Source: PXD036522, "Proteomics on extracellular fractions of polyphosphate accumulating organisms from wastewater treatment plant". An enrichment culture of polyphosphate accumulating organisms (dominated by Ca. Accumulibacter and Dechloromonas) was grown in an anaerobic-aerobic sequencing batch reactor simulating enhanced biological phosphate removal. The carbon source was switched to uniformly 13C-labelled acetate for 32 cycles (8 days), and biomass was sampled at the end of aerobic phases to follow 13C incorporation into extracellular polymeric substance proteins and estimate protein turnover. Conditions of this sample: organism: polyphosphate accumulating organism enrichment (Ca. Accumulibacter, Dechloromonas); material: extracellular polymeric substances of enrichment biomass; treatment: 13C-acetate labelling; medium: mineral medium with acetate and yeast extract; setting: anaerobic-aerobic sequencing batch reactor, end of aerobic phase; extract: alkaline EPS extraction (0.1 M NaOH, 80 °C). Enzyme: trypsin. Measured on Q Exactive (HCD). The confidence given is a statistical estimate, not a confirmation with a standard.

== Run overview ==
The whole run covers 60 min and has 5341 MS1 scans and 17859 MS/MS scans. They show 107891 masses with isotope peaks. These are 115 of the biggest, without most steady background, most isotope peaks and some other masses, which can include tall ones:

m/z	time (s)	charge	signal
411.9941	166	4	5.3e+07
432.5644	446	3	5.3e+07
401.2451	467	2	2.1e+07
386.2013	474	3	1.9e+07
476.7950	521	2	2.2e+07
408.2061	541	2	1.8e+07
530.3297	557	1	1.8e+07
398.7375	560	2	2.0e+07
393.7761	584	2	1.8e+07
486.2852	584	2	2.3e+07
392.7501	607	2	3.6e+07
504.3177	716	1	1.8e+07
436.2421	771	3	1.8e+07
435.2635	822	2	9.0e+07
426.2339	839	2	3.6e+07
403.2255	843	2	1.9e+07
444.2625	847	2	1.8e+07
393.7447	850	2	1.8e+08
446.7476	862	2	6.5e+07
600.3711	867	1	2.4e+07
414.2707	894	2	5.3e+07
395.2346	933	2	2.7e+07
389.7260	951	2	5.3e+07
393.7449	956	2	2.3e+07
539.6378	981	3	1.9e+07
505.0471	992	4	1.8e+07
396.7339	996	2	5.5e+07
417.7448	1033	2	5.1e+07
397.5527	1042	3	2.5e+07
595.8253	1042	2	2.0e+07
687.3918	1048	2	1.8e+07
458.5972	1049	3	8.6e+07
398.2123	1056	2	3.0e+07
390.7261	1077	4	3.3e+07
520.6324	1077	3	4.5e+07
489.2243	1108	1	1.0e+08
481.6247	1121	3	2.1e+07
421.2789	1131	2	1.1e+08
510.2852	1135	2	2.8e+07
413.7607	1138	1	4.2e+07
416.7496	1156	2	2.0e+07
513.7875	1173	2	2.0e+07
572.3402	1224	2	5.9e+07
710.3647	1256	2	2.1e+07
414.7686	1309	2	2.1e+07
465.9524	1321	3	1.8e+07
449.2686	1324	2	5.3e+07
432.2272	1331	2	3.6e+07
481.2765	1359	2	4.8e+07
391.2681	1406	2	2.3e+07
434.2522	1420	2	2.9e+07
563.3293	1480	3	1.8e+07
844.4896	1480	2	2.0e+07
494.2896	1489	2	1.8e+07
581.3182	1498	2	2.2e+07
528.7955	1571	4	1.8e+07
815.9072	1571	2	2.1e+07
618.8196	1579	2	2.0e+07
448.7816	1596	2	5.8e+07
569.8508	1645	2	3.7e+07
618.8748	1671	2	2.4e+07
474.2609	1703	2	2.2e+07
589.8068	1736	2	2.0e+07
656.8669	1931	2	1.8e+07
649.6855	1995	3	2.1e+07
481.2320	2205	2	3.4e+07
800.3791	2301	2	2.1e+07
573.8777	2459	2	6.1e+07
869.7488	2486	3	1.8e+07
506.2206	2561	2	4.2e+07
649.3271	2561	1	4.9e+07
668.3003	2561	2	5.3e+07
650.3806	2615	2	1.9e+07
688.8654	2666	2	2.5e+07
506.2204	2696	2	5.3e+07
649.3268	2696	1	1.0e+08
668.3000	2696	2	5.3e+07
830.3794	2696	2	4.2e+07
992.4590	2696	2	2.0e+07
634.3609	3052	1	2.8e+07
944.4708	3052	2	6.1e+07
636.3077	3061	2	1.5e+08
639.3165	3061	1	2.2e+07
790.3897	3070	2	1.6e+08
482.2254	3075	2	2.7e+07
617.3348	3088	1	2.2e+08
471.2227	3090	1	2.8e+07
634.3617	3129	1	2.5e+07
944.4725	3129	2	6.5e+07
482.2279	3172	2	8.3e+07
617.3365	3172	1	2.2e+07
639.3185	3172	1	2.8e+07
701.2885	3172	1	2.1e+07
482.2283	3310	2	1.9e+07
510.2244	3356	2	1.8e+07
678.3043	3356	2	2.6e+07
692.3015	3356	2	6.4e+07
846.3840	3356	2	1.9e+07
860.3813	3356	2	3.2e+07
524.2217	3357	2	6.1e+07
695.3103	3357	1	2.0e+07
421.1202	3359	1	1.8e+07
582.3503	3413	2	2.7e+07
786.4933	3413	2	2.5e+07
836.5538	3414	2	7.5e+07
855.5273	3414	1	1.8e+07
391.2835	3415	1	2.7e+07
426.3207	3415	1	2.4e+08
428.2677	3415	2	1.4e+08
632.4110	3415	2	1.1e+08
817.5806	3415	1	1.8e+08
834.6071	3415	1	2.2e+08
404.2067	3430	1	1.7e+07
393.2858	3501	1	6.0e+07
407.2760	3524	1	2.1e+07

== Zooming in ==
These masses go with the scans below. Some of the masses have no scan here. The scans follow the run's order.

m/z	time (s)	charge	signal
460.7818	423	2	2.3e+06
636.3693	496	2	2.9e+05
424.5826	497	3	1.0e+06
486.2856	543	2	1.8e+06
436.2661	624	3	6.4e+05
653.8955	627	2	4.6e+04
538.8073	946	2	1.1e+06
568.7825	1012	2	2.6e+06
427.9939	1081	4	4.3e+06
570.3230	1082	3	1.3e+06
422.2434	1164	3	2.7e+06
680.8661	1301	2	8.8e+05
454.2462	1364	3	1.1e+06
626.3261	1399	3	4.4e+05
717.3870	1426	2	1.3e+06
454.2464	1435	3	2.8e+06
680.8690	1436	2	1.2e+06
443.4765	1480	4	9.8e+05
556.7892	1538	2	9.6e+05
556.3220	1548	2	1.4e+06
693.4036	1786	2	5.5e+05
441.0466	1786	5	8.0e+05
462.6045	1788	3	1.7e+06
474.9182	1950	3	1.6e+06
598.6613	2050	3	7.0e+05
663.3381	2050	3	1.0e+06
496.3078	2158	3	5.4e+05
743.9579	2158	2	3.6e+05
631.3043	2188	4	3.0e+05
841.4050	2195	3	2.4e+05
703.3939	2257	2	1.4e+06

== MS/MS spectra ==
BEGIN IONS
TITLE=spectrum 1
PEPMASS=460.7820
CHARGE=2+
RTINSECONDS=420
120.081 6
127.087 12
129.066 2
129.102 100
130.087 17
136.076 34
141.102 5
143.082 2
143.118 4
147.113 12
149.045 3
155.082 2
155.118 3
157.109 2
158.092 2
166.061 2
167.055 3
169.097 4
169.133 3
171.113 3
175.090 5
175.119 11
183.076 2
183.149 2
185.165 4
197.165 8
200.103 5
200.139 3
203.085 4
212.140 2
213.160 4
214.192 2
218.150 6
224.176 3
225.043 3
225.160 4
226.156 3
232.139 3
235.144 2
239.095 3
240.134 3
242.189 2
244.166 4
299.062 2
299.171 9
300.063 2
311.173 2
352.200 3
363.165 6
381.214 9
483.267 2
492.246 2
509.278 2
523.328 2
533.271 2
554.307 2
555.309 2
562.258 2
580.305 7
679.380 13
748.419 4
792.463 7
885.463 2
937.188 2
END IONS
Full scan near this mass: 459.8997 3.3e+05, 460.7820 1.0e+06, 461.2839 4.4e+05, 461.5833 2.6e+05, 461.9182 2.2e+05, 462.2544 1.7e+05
Labelled peaks:
147.113,y1 +K
218.150,y2 +A
381.214,y3 +Y
509.278,y4 +Q
580.305,y5 +A
679.380,y6 +V
792.463,y7 +L
242.189,b2 +KL
129.102,y1-H2O
130.087,y1-NH3
200.139,y2-H2O
492.246,y4-NH3
224.176,b2-H2O
225.160,b2-NH3
523.328,b5-NH3
214.192,a2
299.171,VAQ internal
363.165,AQY internal
136.076,immonium Y
Peptide call: KLVAQYAK [almost certain]

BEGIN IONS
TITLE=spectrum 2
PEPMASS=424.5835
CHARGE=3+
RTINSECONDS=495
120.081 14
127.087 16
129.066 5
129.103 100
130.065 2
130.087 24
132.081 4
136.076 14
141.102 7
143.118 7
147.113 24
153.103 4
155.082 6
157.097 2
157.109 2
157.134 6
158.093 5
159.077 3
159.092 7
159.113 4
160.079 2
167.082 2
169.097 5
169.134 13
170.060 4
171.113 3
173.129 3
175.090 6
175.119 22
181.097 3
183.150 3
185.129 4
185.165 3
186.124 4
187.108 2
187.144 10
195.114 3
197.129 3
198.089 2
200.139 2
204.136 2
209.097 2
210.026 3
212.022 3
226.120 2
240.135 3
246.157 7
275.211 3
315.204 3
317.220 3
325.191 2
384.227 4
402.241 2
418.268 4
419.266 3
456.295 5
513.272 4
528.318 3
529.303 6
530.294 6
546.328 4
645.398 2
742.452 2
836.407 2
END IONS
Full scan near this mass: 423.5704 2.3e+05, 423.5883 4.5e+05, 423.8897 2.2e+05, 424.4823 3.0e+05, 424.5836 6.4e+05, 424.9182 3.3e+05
Labelled peaks:
147.113,y1 +K
317.220,y3 +GL
159.113,y3²⁺
418.268,y4 +T
546.328,y5 +Q
645.398,y6 +V
742.452,y7 +P
315.204,b3 +KSV
402.241,b4 +S
530.294,b5 +Q
129.103,y1-H2O
130.087,y1-NH3
528.318,y5-H2O
529.303,y5-NH3
384.227,b4-H2O
513.272,b5-NH3
325.191,QPV internal
Peptide call: KSVSQPVQTGLK [almost certain]

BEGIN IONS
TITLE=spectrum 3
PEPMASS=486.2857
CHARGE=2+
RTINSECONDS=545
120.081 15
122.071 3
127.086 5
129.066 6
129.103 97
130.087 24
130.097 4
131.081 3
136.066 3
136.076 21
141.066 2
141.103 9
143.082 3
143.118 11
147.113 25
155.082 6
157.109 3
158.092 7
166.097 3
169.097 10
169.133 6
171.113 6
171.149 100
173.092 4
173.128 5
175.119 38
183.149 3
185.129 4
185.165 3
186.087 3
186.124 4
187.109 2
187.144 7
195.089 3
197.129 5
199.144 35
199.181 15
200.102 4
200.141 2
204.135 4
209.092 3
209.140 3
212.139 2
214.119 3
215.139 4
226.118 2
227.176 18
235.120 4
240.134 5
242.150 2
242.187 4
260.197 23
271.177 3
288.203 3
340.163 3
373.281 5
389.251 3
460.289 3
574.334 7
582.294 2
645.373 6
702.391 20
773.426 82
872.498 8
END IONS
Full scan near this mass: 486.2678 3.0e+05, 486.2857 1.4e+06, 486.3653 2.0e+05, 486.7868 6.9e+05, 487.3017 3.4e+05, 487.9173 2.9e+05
Labelled peaks:
175.119,y1 +R
288.203,y2 +L
389.251,y3 +T
460.289,y4 +A
574.334,y5 +N
645.373,y6 +A
702.391,y7 +G
773.426,y8 +A
872.498,y9 +V
199.144,b2 +VV
157.109,y1-H2O
158.092,y1-NH3
271.177,y2-NH3
171.149,a2
242.187,a3
129.066,AG internal
143.118,VA-CO internal
155.082,AT-H2O internal
171.113,VA internal
173.092,AT internal
186.087,AN internal
187.144,TL-CO internal
197.129,TL-H2O internal
200.102,AGA internal
215.139,TL internal
Peptide call: VVAGANATLR [almost certain]

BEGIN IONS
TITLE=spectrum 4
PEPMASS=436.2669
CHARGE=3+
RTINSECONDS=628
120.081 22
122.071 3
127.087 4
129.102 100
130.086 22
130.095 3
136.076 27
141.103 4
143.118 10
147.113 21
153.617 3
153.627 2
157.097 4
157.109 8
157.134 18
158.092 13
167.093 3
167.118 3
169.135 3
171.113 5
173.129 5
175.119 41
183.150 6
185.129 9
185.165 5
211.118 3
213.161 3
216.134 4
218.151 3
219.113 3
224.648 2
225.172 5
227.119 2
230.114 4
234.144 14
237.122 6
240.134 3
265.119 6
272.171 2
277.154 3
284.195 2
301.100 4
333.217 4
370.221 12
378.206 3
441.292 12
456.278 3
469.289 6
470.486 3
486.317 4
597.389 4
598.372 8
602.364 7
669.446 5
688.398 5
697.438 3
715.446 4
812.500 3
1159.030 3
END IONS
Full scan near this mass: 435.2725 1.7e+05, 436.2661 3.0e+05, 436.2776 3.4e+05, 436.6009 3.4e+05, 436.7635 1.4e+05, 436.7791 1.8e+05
Labelled peaks:
147.113,y1 +K
234.144,y2 +S
333.217,y3 +V
370.221,b4
469.289,b5 +V
597.389,b6 +K
129.102,y1-H2O
130.086,y1-NH3
216.134,y2-H2O
211.118,b2-NH3
441.292,a5
378.206,TYL internal
136.076,immonium Y
Peptide call: RAAAVKTYLVSK [highly likely]

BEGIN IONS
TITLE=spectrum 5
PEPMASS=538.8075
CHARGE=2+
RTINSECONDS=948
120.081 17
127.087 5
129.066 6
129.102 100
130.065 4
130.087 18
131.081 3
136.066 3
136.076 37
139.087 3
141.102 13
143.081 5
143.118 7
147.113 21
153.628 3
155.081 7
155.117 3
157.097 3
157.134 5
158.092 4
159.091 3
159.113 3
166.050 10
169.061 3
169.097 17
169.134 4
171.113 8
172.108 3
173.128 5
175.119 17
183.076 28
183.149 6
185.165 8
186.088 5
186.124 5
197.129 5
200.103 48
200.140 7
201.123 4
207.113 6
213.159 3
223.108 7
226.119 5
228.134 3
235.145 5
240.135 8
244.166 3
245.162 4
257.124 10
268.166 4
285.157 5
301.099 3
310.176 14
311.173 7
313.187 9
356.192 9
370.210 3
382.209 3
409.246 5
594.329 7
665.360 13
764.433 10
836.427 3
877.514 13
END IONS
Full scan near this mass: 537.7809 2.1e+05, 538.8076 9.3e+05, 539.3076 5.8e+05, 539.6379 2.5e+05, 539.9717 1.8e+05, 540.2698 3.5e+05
Labelled peaks:
147.113,y1 +K
310.176,y2 +Y
409.246,y3 +V
594.329,y5 +GQ
665.360,y6 +A
764.433,y7 +V
877.514,y8 +L
200.103,b2 +AQ
313.187,b3 +L
129.102,y1-H2O
130.087,y1-NH3
183.076,b2-NH3
172.108,a2
228.134,VAG internal
257.124,AGQ internal
285.157,GQV internal
356.192,VAGQ internal
136.076,immonium Y
Peptide call: AQLVAGQVYK [almost certain]

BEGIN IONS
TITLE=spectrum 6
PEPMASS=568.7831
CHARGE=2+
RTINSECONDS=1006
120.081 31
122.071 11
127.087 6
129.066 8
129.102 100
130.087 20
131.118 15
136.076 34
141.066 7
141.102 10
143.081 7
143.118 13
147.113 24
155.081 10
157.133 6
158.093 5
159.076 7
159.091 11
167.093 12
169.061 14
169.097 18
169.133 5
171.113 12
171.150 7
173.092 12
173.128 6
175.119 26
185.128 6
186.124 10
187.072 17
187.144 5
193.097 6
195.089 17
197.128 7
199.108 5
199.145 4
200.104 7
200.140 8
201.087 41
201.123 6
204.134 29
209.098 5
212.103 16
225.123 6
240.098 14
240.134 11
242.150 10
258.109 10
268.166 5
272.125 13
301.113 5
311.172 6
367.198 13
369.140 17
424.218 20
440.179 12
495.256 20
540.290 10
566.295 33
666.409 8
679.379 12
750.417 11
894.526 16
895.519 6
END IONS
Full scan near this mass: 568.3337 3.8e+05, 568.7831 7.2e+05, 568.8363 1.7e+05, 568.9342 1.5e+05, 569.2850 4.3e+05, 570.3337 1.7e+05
Labelled peaks:
147.113,y1 +K
204.134,y2 +G
367.198,y3 +Y
424.218,y4 +G
495.256,y5 +A
566.295,y6 +A
679.379,y7 +I
750.417,y8 +A
187.072,b2 +EG
258.109,b3 +A
129.102,y1-H2O
130.087,y1-NH3
186.124,y2-H2O
169.061,b2-H2O
240.098,b3-H2O
369.140,b4-H2O
440.179,b5-H2O
159.076,a2
200.104,AAG internal
272.125,AEA internal
136.076,immonium Y
Peptide call: EGAEAIAAGYGK [almost certain]

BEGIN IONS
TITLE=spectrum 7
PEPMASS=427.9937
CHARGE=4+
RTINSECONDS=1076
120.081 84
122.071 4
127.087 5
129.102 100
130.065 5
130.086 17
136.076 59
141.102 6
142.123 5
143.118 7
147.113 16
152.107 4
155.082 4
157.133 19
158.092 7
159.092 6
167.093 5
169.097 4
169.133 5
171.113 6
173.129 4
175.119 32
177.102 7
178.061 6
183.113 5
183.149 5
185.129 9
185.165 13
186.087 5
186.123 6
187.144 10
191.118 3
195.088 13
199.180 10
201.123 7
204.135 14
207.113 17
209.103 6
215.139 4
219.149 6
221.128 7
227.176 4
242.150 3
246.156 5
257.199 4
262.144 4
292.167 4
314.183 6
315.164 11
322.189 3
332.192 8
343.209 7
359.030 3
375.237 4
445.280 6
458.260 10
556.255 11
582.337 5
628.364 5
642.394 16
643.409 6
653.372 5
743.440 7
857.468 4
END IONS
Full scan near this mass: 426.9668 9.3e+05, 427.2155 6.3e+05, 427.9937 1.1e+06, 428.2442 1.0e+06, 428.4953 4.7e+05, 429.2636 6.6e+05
Labelled peaks:
147.113,y1 +K
204.135,y2 +G
332.192,y3 +Q
445.280,y4 +I
582.337,y5 +H
653.372,y6 +A
857.468,y8 +GF
185.129,b2 +LA
129.102,y1-H2O
130.086,y1-NH3
186.123,y2-H2O
314.183,y3-H2O
315.164,y3-NH3
157.133,a2
322.189,AHI internal
120.081,immonium F
136.076,immonium Y
Peptide call: LAYKKTFGFAHIQGK [almost certain]

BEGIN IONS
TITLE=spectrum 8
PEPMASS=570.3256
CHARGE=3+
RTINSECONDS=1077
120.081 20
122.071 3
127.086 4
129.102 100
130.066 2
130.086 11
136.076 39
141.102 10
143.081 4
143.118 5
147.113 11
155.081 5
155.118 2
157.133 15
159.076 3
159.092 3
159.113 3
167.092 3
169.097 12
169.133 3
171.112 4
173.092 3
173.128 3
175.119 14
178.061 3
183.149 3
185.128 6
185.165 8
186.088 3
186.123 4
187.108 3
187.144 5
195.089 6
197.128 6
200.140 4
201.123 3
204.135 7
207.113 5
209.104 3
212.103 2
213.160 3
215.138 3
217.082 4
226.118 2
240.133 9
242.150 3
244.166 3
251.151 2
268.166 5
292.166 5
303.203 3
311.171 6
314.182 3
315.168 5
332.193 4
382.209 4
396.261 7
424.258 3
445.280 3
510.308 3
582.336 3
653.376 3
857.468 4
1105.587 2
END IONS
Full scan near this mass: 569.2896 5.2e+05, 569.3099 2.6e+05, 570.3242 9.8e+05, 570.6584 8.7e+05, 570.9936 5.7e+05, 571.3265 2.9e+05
The same neutral mass as scan 7, at another charge and at about the same time. The peaks in common include that scan's b2, y1, y2, y3, y4, y5, y6 and y8.
Labelled peaks:
147.113,y1 +K
204.135,y2 +G
332.193,y3 +Q
445.280,y4 +I
582.336,y5 +H
653.376,y6 +A
857.468,y8 +GF
1105.587,y10 +TF
185.128,b2 +LA
129.102,y1-H2O
130.086,y1-NH3
186.123,y2-H2O
187.108,y2-NH3
314.182,y3-H2O
315.168,y3-NH3
157.133,a2
120.081,immonium F
136.076,immonium Y
Peptide call: LAYKKTFGFAHIQGK [highly likely]

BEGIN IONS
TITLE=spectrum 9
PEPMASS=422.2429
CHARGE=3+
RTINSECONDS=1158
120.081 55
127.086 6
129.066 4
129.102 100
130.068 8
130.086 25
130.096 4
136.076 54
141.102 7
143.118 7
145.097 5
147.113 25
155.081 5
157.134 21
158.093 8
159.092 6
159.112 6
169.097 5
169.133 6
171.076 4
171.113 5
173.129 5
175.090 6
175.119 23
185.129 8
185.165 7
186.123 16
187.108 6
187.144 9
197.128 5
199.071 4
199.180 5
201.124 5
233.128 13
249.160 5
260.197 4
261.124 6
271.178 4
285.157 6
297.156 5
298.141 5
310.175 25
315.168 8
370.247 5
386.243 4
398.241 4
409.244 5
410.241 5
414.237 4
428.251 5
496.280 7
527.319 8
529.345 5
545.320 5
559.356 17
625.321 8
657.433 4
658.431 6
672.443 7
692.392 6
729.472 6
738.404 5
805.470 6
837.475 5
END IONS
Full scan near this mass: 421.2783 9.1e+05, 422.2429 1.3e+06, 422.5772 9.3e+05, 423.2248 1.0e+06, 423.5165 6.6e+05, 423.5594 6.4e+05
Labelled peaks:
147.113,y1 +K
310.175,y2 +Y
409.244,y3 +V
496.280,y4 +S
625.321,y5 +E
738.404,y6 +I
837.475,y7 +V
171.113,b2 +IG
428.251,b4 +KE
527.319,b5 +V
129.102,y1-H2O
130.086,y1-NH3
141.102,b3-H2O²⁺
410.241,b4-H2O
143.118,a2
297.156,GKE-H2O internal
315.168,GKE internal
414.237,GKEV internal
136.076,immonium Y
Peptide call: IGKEVIESVYK [almost certain]

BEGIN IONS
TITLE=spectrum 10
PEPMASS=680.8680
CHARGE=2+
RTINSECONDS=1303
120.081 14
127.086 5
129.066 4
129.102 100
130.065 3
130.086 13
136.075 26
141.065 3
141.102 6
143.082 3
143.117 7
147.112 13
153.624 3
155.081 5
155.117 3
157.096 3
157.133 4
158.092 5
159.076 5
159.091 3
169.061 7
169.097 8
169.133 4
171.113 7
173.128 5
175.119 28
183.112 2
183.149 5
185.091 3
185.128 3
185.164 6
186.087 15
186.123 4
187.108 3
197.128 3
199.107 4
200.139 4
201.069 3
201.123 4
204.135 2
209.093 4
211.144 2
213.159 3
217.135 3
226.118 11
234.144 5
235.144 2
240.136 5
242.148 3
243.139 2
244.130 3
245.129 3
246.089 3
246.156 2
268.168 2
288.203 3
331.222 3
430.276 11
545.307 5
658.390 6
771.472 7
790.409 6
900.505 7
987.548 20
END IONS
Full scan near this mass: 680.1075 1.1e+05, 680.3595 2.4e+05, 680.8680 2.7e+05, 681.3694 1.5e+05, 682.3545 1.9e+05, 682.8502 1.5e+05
Labelled peaks:
175.119,y1 +R
246.156,y2 +A
430.276,y4 +AI
545.307,y5 +D
658.390,y6 +I
771.472,y7 +L
900.505,y8 +E
987.548,y9 +S
246.089,b2 +MN
158.092,y1-NH3
Peptide call: MNKSELIDAIAR [almost certain]

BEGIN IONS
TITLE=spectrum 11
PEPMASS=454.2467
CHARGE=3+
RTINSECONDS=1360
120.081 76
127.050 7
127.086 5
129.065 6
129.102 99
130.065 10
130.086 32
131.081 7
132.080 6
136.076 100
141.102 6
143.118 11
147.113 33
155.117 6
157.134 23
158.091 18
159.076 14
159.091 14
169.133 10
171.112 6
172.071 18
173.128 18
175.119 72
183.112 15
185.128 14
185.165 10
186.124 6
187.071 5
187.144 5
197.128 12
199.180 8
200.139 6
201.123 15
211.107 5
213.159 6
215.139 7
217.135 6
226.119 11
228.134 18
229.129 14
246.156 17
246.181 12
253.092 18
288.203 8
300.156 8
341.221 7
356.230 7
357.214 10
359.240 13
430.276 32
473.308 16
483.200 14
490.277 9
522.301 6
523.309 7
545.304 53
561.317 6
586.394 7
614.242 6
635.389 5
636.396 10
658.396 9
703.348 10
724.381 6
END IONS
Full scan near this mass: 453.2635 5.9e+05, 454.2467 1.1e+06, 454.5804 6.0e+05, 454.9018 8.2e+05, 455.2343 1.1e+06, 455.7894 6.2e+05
Same neutral mass as scan 10, at another charge. Recurring here: scan 10's y1, y2, y4 and y5.
Labelled peaks:
175.119,y1 +R
246.156,y2 +A
359.240,y3 +I
430.276,y4 +A
545.304,y5 +D
703.348,b6
158.091,y1-NH3
229.129,y2-NH3
300.156,IDA internal
Peptide call: MNKSELIDAIAR [almost certain]

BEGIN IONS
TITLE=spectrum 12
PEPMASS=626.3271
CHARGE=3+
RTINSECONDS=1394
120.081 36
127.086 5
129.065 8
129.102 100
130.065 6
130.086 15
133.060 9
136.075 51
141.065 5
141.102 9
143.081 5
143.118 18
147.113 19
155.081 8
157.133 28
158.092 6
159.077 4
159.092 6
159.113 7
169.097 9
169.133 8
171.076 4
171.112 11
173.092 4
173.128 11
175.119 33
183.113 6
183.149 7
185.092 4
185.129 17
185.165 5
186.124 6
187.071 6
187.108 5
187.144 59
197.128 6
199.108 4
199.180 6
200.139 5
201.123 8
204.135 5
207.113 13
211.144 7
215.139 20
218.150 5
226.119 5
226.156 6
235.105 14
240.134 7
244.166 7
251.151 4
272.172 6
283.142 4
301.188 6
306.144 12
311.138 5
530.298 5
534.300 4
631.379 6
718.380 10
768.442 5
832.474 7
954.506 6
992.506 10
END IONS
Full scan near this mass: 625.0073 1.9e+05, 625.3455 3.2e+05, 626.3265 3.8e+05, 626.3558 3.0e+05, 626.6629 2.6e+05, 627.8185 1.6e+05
Labelled peaks:
147.113,y1 +K
244.166,y2 +P
301.188,y3 +G
530.298,y5 +TQ
992.506,y9
215.139,b2 +TL
129.102,y1-H2O
130.086,y1-NH3
226.156,y2-H2O
197.128,b2-H2O
187.144,a2
283.142,QGP internal
120.081,immonium F
Peptide call: TLAEN(deam)QKVTFDVTQGPK [about even]; alternatively TLAENQ(deam)KVTFDVTQGPK [less likely]; alternatively TLAENQKVTFDVTQGPK selected as M+1 [less likely]

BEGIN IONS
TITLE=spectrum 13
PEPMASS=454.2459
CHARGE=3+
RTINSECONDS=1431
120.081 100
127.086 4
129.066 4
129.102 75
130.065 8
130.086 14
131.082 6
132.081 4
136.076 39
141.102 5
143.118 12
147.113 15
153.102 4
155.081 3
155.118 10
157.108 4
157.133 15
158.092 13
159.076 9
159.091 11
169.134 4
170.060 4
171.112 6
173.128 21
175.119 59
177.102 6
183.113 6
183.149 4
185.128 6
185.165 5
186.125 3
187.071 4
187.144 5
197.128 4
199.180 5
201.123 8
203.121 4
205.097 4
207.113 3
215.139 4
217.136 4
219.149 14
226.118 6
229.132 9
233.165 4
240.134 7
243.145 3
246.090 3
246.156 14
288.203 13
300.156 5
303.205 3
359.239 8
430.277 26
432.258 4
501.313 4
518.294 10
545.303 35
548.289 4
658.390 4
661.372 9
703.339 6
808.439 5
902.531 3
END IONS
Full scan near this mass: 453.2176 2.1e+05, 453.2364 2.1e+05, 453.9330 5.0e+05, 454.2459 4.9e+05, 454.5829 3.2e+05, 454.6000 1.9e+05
The same precursor as scan 11. The peaks in common include scan 11's b6, y1, y2, y3, y4 and y5.
Labelled peaks:
175.119,y1 +R
246.156,y2 +A
359.239,y3 +I
430.277,y4 +A
545.303,y5 +D
658.390,y6 +I
246.090,b2 +MN
703.339,b6
157.108,y1-H2O
158.092,y1-NH3
229.132,y2-NH3
300.156,IDA internal
Peptide call: MNKSELIDAIAR [almost certain]

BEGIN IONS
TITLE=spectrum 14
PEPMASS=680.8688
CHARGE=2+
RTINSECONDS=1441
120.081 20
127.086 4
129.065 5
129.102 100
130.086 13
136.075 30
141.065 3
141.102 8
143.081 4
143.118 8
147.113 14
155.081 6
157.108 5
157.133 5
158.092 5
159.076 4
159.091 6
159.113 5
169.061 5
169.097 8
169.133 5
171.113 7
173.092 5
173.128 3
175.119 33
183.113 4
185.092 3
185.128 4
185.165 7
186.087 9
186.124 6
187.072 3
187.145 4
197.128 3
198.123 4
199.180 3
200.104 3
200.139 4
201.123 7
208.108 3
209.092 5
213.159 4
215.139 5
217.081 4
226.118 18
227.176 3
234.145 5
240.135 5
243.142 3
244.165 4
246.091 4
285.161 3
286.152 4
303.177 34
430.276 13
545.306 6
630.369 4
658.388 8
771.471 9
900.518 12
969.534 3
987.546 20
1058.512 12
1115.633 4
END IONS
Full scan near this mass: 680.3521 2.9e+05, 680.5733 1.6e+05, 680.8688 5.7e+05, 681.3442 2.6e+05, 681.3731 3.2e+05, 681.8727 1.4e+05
The same precursor as scan 10, but 2 min later. Recurring here: scan 10's b2, y1, y4, y5, y6, y7, y8 and y9.
Labelled peaks:
175.119,y1 +R
430.276,y4 +AIA
545.306,y5 +D
658.388,y6 +I
771.471,y7 +L
900.518,y8 +E
987.546,y9 +S
1115.633,y10 +K
246.091,b2 +MN
157.108,y1-H2O
158.092,y1-NH3
969.534,y9-H2O
Peptide call: MNKSELIDAIAR [almost certain]

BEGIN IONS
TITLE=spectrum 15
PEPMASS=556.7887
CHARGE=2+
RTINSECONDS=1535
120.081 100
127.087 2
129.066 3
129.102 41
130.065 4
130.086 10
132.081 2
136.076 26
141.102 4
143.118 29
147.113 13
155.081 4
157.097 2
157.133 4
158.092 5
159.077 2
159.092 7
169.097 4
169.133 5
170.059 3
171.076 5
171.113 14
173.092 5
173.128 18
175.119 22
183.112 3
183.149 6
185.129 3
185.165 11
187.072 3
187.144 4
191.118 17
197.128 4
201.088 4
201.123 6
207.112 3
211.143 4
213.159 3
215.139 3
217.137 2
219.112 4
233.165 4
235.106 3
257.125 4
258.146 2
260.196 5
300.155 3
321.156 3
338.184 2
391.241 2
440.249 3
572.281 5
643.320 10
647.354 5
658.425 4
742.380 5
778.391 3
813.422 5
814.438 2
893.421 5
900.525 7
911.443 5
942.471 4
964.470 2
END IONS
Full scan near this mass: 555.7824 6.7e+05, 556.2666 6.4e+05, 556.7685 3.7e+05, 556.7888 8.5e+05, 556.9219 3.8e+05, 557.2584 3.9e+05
Labelled peaks:
175.119,y1 +R
338.184,y2 +Y
572.281,y4 +YA
643.320,y5 +A
742.380,y6 +V
813.422,y7 +A
942.471,y8 +E
171.113,b2 +GL
300.155,b3 +E
158.092,y1-NH3
321.156,y2-NH3
143.118,a2
136.076,immonium Y
Peptide call: GLEAVAYAYR [almost certain]

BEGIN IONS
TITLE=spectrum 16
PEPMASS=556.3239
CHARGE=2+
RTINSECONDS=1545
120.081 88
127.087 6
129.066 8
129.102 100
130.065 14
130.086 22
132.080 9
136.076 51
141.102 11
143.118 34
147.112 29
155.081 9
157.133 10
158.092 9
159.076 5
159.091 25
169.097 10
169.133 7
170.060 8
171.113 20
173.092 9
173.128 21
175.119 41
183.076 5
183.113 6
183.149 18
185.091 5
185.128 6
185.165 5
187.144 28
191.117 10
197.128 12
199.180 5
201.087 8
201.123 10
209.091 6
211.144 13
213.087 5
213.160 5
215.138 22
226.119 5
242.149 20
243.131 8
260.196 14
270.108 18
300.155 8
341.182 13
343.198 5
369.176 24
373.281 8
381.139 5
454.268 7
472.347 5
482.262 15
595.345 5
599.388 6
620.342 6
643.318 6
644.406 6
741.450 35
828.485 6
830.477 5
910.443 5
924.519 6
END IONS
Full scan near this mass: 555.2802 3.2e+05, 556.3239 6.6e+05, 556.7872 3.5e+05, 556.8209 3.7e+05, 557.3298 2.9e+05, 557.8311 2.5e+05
Labelled peaks:
147.112,y1 +K
260.196,y2 +L
373.281,y3 +I
472.347,y4 +V
741.450,y7 +PGD
129.066,b2 +AG
242.149,b3 +L
129.102,y1-H2O
130.086,y1-NH3
Peptide call: AGLEPGDVILK [more likely than not]; alternatively AGLEPGDVLLK [less likely]

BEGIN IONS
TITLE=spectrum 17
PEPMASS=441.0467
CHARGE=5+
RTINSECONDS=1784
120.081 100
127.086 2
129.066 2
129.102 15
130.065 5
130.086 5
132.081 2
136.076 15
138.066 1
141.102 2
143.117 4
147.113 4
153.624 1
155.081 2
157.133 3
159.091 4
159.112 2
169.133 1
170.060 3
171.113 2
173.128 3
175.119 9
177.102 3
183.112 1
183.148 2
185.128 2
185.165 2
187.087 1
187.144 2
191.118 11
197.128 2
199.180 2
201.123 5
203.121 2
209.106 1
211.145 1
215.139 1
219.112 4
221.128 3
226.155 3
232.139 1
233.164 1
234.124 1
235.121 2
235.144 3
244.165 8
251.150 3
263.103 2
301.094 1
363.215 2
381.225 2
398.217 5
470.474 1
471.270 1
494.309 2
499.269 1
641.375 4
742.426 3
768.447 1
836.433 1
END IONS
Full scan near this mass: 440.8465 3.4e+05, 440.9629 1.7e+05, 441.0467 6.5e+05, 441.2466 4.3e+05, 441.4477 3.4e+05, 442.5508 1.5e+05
Labelled peaks:
147.113,y1 +K
244.165,y2 +P
381.225,y3 +H
191.118,y3²⁺
494.309,y4 +L
641.375,y5 +F
742.426,y6 +T
219.112,b2 +FA
129.102,y1-H2O
130.086,y1-NH3
226.155,y2-H2O
363.215,y3-H2O
127.086,PG-CO internal
129.066,GA internal
143.117,GI-CO internal
155.081,PG internal
171.113,GI internal
187.144,IT-CO internal
197.128,IT-H2O internal
215.139,IT internal
235.121,HP internal
251.150,LH internal
263.103,FD internal
398.217,FLH internal
499.269,TFLH internal
120.081,immonium F
Peptide call: FAPGGIRKGAAGFDITFLHPK selected as M+1 [highly likely]

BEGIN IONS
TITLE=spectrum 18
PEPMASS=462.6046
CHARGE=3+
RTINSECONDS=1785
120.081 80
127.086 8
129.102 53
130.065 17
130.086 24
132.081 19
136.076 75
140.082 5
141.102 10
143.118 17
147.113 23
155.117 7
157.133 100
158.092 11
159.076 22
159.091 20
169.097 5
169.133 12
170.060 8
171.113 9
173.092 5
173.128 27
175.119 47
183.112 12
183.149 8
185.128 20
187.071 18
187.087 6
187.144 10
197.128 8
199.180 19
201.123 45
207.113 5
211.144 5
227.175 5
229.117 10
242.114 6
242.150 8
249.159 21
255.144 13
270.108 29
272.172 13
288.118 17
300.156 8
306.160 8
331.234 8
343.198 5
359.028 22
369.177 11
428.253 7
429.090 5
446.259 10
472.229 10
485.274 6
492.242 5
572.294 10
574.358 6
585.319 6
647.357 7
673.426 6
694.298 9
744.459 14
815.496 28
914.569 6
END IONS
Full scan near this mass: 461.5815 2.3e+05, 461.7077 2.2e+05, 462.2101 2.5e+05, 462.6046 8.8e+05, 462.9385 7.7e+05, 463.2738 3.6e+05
Labelled peaks:
147.113,y1 +K
331.234,y3 +AL
446.259,y4 +D
574.358,y5 +K
673.426,y6 +V
744.459,y7 +A
815.496,y8 +A
914.569,y9 +V
185.128,b2 +AL
300.156,b3 +D
129.102,y1-H2O
130.086,y1-NH3
428.253,y4-H2O
157.133,a2
242.150,VAA internal
270.108,DAT-H2O internal
288.118,DAT internal
343.198,VKD internal
Peptide call: ALDATVAAVKDALK [almost certain]

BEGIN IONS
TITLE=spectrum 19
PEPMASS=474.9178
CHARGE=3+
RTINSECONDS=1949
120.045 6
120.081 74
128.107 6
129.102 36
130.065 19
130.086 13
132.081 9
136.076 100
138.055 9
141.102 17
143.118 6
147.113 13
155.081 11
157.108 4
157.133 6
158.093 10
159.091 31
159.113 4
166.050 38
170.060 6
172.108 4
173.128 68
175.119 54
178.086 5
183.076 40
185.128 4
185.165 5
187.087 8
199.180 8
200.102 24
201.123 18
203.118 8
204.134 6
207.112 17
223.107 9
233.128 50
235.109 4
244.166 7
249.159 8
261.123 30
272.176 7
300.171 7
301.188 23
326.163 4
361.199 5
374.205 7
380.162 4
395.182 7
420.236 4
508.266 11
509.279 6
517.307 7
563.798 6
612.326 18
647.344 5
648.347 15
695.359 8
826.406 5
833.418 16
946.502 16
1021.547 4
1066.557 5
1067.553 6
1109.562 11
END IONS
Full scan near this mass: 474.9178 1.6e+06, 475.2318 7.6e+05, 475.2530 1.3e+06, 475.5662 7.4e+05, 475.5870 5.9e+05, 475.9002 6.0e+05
Labelled peaks:
175.119,y1 +R
361.199,y2 +W
508.266,y3 +F
563.798,y7²⁺
612.326,y8²⁺ +P
200.102,b2 +AQ
157.108,y1-H2O
158.093,y1-NH3
647.344,y4-NH3
833.418,y5-NH3
946.502,y6-NH3
1109.562,y7-NH3
183.076,b2-NH3
172.108,a2
233.128,PY-CO internal
261.123,PY internal
272.176,LW-CO internal
300.171,LW internal
374.205,PYL internal
120.081,immonium F
136.076,immonium Y
159.091,immonium W
Peptide call: AQPYLWRFWR [highly likely]

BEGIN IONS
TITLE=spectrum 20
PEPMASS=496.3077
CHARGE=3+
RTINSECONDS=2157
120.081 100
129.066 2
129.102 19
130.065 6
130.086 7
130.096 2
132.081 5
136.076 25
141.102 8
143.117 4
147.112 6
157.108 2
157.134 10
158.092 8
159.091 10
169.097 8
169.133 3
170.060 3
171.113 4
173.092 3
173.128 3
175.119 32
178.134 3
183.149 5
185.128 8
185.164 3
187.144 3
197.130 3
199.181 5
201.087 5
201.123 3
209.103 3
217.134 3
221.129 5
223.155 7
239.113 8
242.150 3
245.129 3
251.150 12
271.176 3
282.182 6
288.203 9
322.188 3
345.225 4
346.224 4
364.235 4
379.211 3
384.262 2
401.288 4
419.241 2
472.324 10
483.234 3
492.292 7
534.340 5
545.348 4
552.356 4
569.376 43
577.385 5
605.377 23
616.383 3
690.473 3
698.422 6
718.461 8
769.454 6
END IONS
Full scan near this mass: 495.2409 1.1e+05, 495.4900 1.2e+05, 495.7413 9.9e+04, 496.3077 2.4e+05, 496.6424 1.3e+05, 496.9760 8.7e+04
Labelled peaks:
175.119,y1 +R
288.203,y2 +L
401.288,y3 +L
472.324,y4 +A
569.376,y5 +P
698.422,y6 +E
769.454,y7 +A
251.150,b2 +HL
364.235,b3 +L
534.340,b5 +LG
605.377,b6 +A
718.461,b7 +L
157.108,y1-H2O
158.092,y1-NH3
271.176,y2-NH3
384.262,y3-NH3
552.356,y5-NH3
346.224,b3-H2O
223.155,a2
577.385,a6
242.150,LGA internal
282.182,PAL internal
Peptide call: HLLLGALAEPALLR [almost certain]

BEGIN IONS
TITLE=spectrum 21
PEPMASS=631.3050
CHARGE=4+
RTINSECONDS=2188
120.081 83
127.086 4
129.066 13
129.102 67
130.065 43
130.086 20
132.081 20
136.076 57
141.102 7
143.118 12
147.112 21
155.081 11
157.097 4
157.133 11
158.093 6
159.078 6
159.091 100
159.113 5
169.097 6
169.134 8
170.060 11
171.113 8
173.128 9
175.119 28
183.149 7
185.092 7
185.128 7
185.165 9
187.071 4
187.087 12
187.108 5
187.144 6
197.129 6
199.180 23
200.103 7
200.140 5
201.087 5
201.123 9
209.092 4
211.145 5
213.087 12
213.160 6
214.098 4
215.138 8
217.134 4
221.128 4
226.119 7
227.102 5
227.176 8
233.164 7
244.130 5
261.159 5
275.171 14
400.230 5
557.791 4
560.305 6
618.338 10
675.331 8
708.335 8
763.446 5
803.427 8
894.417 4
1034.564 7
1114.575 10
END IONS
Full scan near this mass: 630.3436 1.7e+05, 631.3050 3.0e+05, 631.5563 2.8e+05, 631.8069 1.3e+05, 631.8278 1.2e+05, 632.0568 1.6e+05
Labelled peaks:
147.112,y1 +K
275.171,y3 +GA
560.305,y6 +VAD
675.331,y7 +D
803.427,y8 +K
1114.575,y11 +PDV
557.791,y11²⁺
244.130,b2 +DK
708.335,b6
894.417,b7 +W
129.102,y1-H2O
130.086,y1-NH3
200.140,y2-H2O
201.123,y2-NH3
187.087,y4-NH3²⁺
226.119,b2-H2O
227.102,b2-NH3
200.103,AGA internal
136.076,immonium Y
159.091,immonium W
Peptide call: DKMYGIWWAGAEPDVKDVADGAK [highly likely]

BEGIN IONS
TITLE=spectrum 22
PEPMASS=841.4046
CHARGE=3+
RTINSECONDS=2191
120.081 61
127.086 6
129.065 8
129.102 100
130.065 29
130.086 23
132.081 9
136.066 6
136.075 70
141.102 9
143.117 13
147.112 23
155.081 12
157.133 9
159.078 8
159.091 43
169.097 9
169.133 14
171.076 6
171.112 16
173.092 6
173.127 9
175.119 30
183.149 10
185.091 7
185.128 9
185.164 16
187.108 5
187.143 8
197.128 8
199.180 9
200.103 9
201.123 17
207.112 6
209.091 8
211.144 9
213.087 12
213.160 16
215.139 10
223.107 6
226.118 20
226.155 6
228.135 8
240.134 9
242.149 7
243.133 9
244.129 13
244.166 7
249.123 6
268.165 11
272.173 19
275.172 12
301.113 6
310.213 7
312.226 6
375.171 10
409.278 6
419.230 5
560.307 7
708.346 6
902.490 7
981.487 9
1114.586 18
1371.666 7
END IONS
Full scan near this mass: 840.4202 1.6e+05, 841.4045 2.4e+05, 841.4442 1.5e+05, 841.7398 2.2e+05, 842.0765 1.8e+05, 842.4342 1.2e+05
The same neutral mass as scan 21, in a different charge state and at about the same time. Recurring here: that scan's b2, b6, y1, y3, y6 and y11.
Labelled peaks:
147.112,y1 +K
275.172,y3 +GA
560.307,y6 +VAD
902.490,y9 +VKD
1114.586,y11 +PD
1371.666,y14 +GAE
244.129,b2 +DK
375.171,b3 +M
708.346,b6 +YGI
129.102,y1-H2O
130.086,y1-NH3
201.123,y2-NH3
226.118,b2-H2O
200.103,AGA internal
136.075,immonium Y
159.091,immonium W
Peptide call: DKMYGIWWAGAEPDVKDVADGAK [highly likely]

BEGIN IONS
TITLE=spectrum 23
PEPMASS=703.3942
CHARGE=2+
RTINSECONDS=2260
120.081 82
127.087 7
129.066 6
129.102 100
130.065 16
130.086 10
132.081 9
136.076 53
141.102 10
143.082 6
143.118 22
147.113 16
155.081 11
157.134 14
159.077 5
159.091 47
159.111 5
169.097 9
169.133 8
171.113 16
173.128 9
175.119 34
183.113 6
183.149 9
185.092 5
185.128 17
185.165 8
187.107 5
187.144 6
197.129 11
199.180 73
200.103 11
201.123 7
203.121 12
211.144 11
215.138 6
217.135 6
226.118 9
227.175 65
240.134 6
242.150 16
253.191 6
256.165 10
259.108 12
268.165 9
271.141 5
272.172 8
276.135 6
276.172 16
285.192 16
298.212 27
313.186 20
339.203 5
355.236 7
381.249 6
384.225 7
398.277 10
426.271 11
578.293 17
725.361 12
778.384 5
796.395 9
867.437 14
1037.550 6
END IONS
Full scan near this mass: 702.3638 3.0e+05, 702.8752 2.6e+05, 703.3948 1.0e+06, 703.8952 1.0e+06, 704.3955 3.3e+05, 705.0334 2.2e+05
Labelled peaks:
276.135,y2 +WA
578.293,y5 +KSS
725.361,y6 +F
796.395,y7 +A
867.437,y8 +A
1037.550,y10 +GI
227.175,b2 +LL
298.212,b3 +A
426.271,b5 +AG
778.384,y7-H2O
199.180,a2
398.277,a5
200.103,AAG internal
242.150,AGI internal
256.165,LAA internal
313.186,LAAG internal
120.081,immonium F
159.091,immonium W
Peptide call: LLAAGIAAFKSSWA [almost certain]

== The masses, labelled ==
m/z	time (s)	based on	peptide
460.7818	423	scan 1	KLVAQYAK
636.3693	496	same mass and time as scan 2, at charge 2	KSVSQPVQTGLK
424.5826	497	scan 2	KSVSQPVQTGLK
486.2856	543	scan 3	VVAGANATLR
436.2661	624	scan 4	RAAAVKTYLVSK
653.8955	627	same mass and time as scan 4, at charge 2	RAAAVKTYLVSK
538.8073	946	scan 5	AQLVAGQVYK
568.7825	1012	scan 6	EGAEAIAAGYGK
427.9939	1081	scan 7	LAYKKTFGFAHIQGK
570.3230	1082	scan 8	LAYKKTFGFAHIQGK
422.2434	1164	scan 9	IGKEVIESVYK
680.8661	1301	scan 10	MNKSELIDAIAR
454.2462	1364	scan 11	MNKSELIDAIAR
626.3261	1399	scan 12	TLAEN(deam)QKVTFDVTQGPK (uncertain)
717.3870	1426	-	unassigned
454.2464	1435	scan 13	MNKSELIDAIAR
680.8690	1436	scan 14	MNKSELIDAIAR
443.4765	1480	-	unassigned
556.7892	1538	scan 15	GLEAVAYAYR
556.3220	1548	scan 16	AGLEPGDVILK (I or L uncertain)
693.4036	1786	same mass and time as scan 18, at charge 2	ALDATVAAVKDALK
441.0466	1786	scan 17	FAPGGIRKGAAGFDITFLHPK selected as M+1
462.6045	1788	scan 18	ALDATVAAVKDALK
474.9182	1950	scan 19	AQPYLWRFWR
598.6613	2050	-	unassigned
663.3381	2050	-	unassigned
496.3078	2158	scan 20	HLLLGALAEPALLR
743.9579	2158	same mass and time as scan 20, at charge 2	HLLLGALAEPALLR
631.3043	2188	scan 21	DKMYGIWWAGAEPDVKDVADGAK
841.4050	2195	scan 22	DKMYGIWWAGAEPDVKDVADGAK
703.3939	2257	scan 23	LLAAGIAAFKSSWA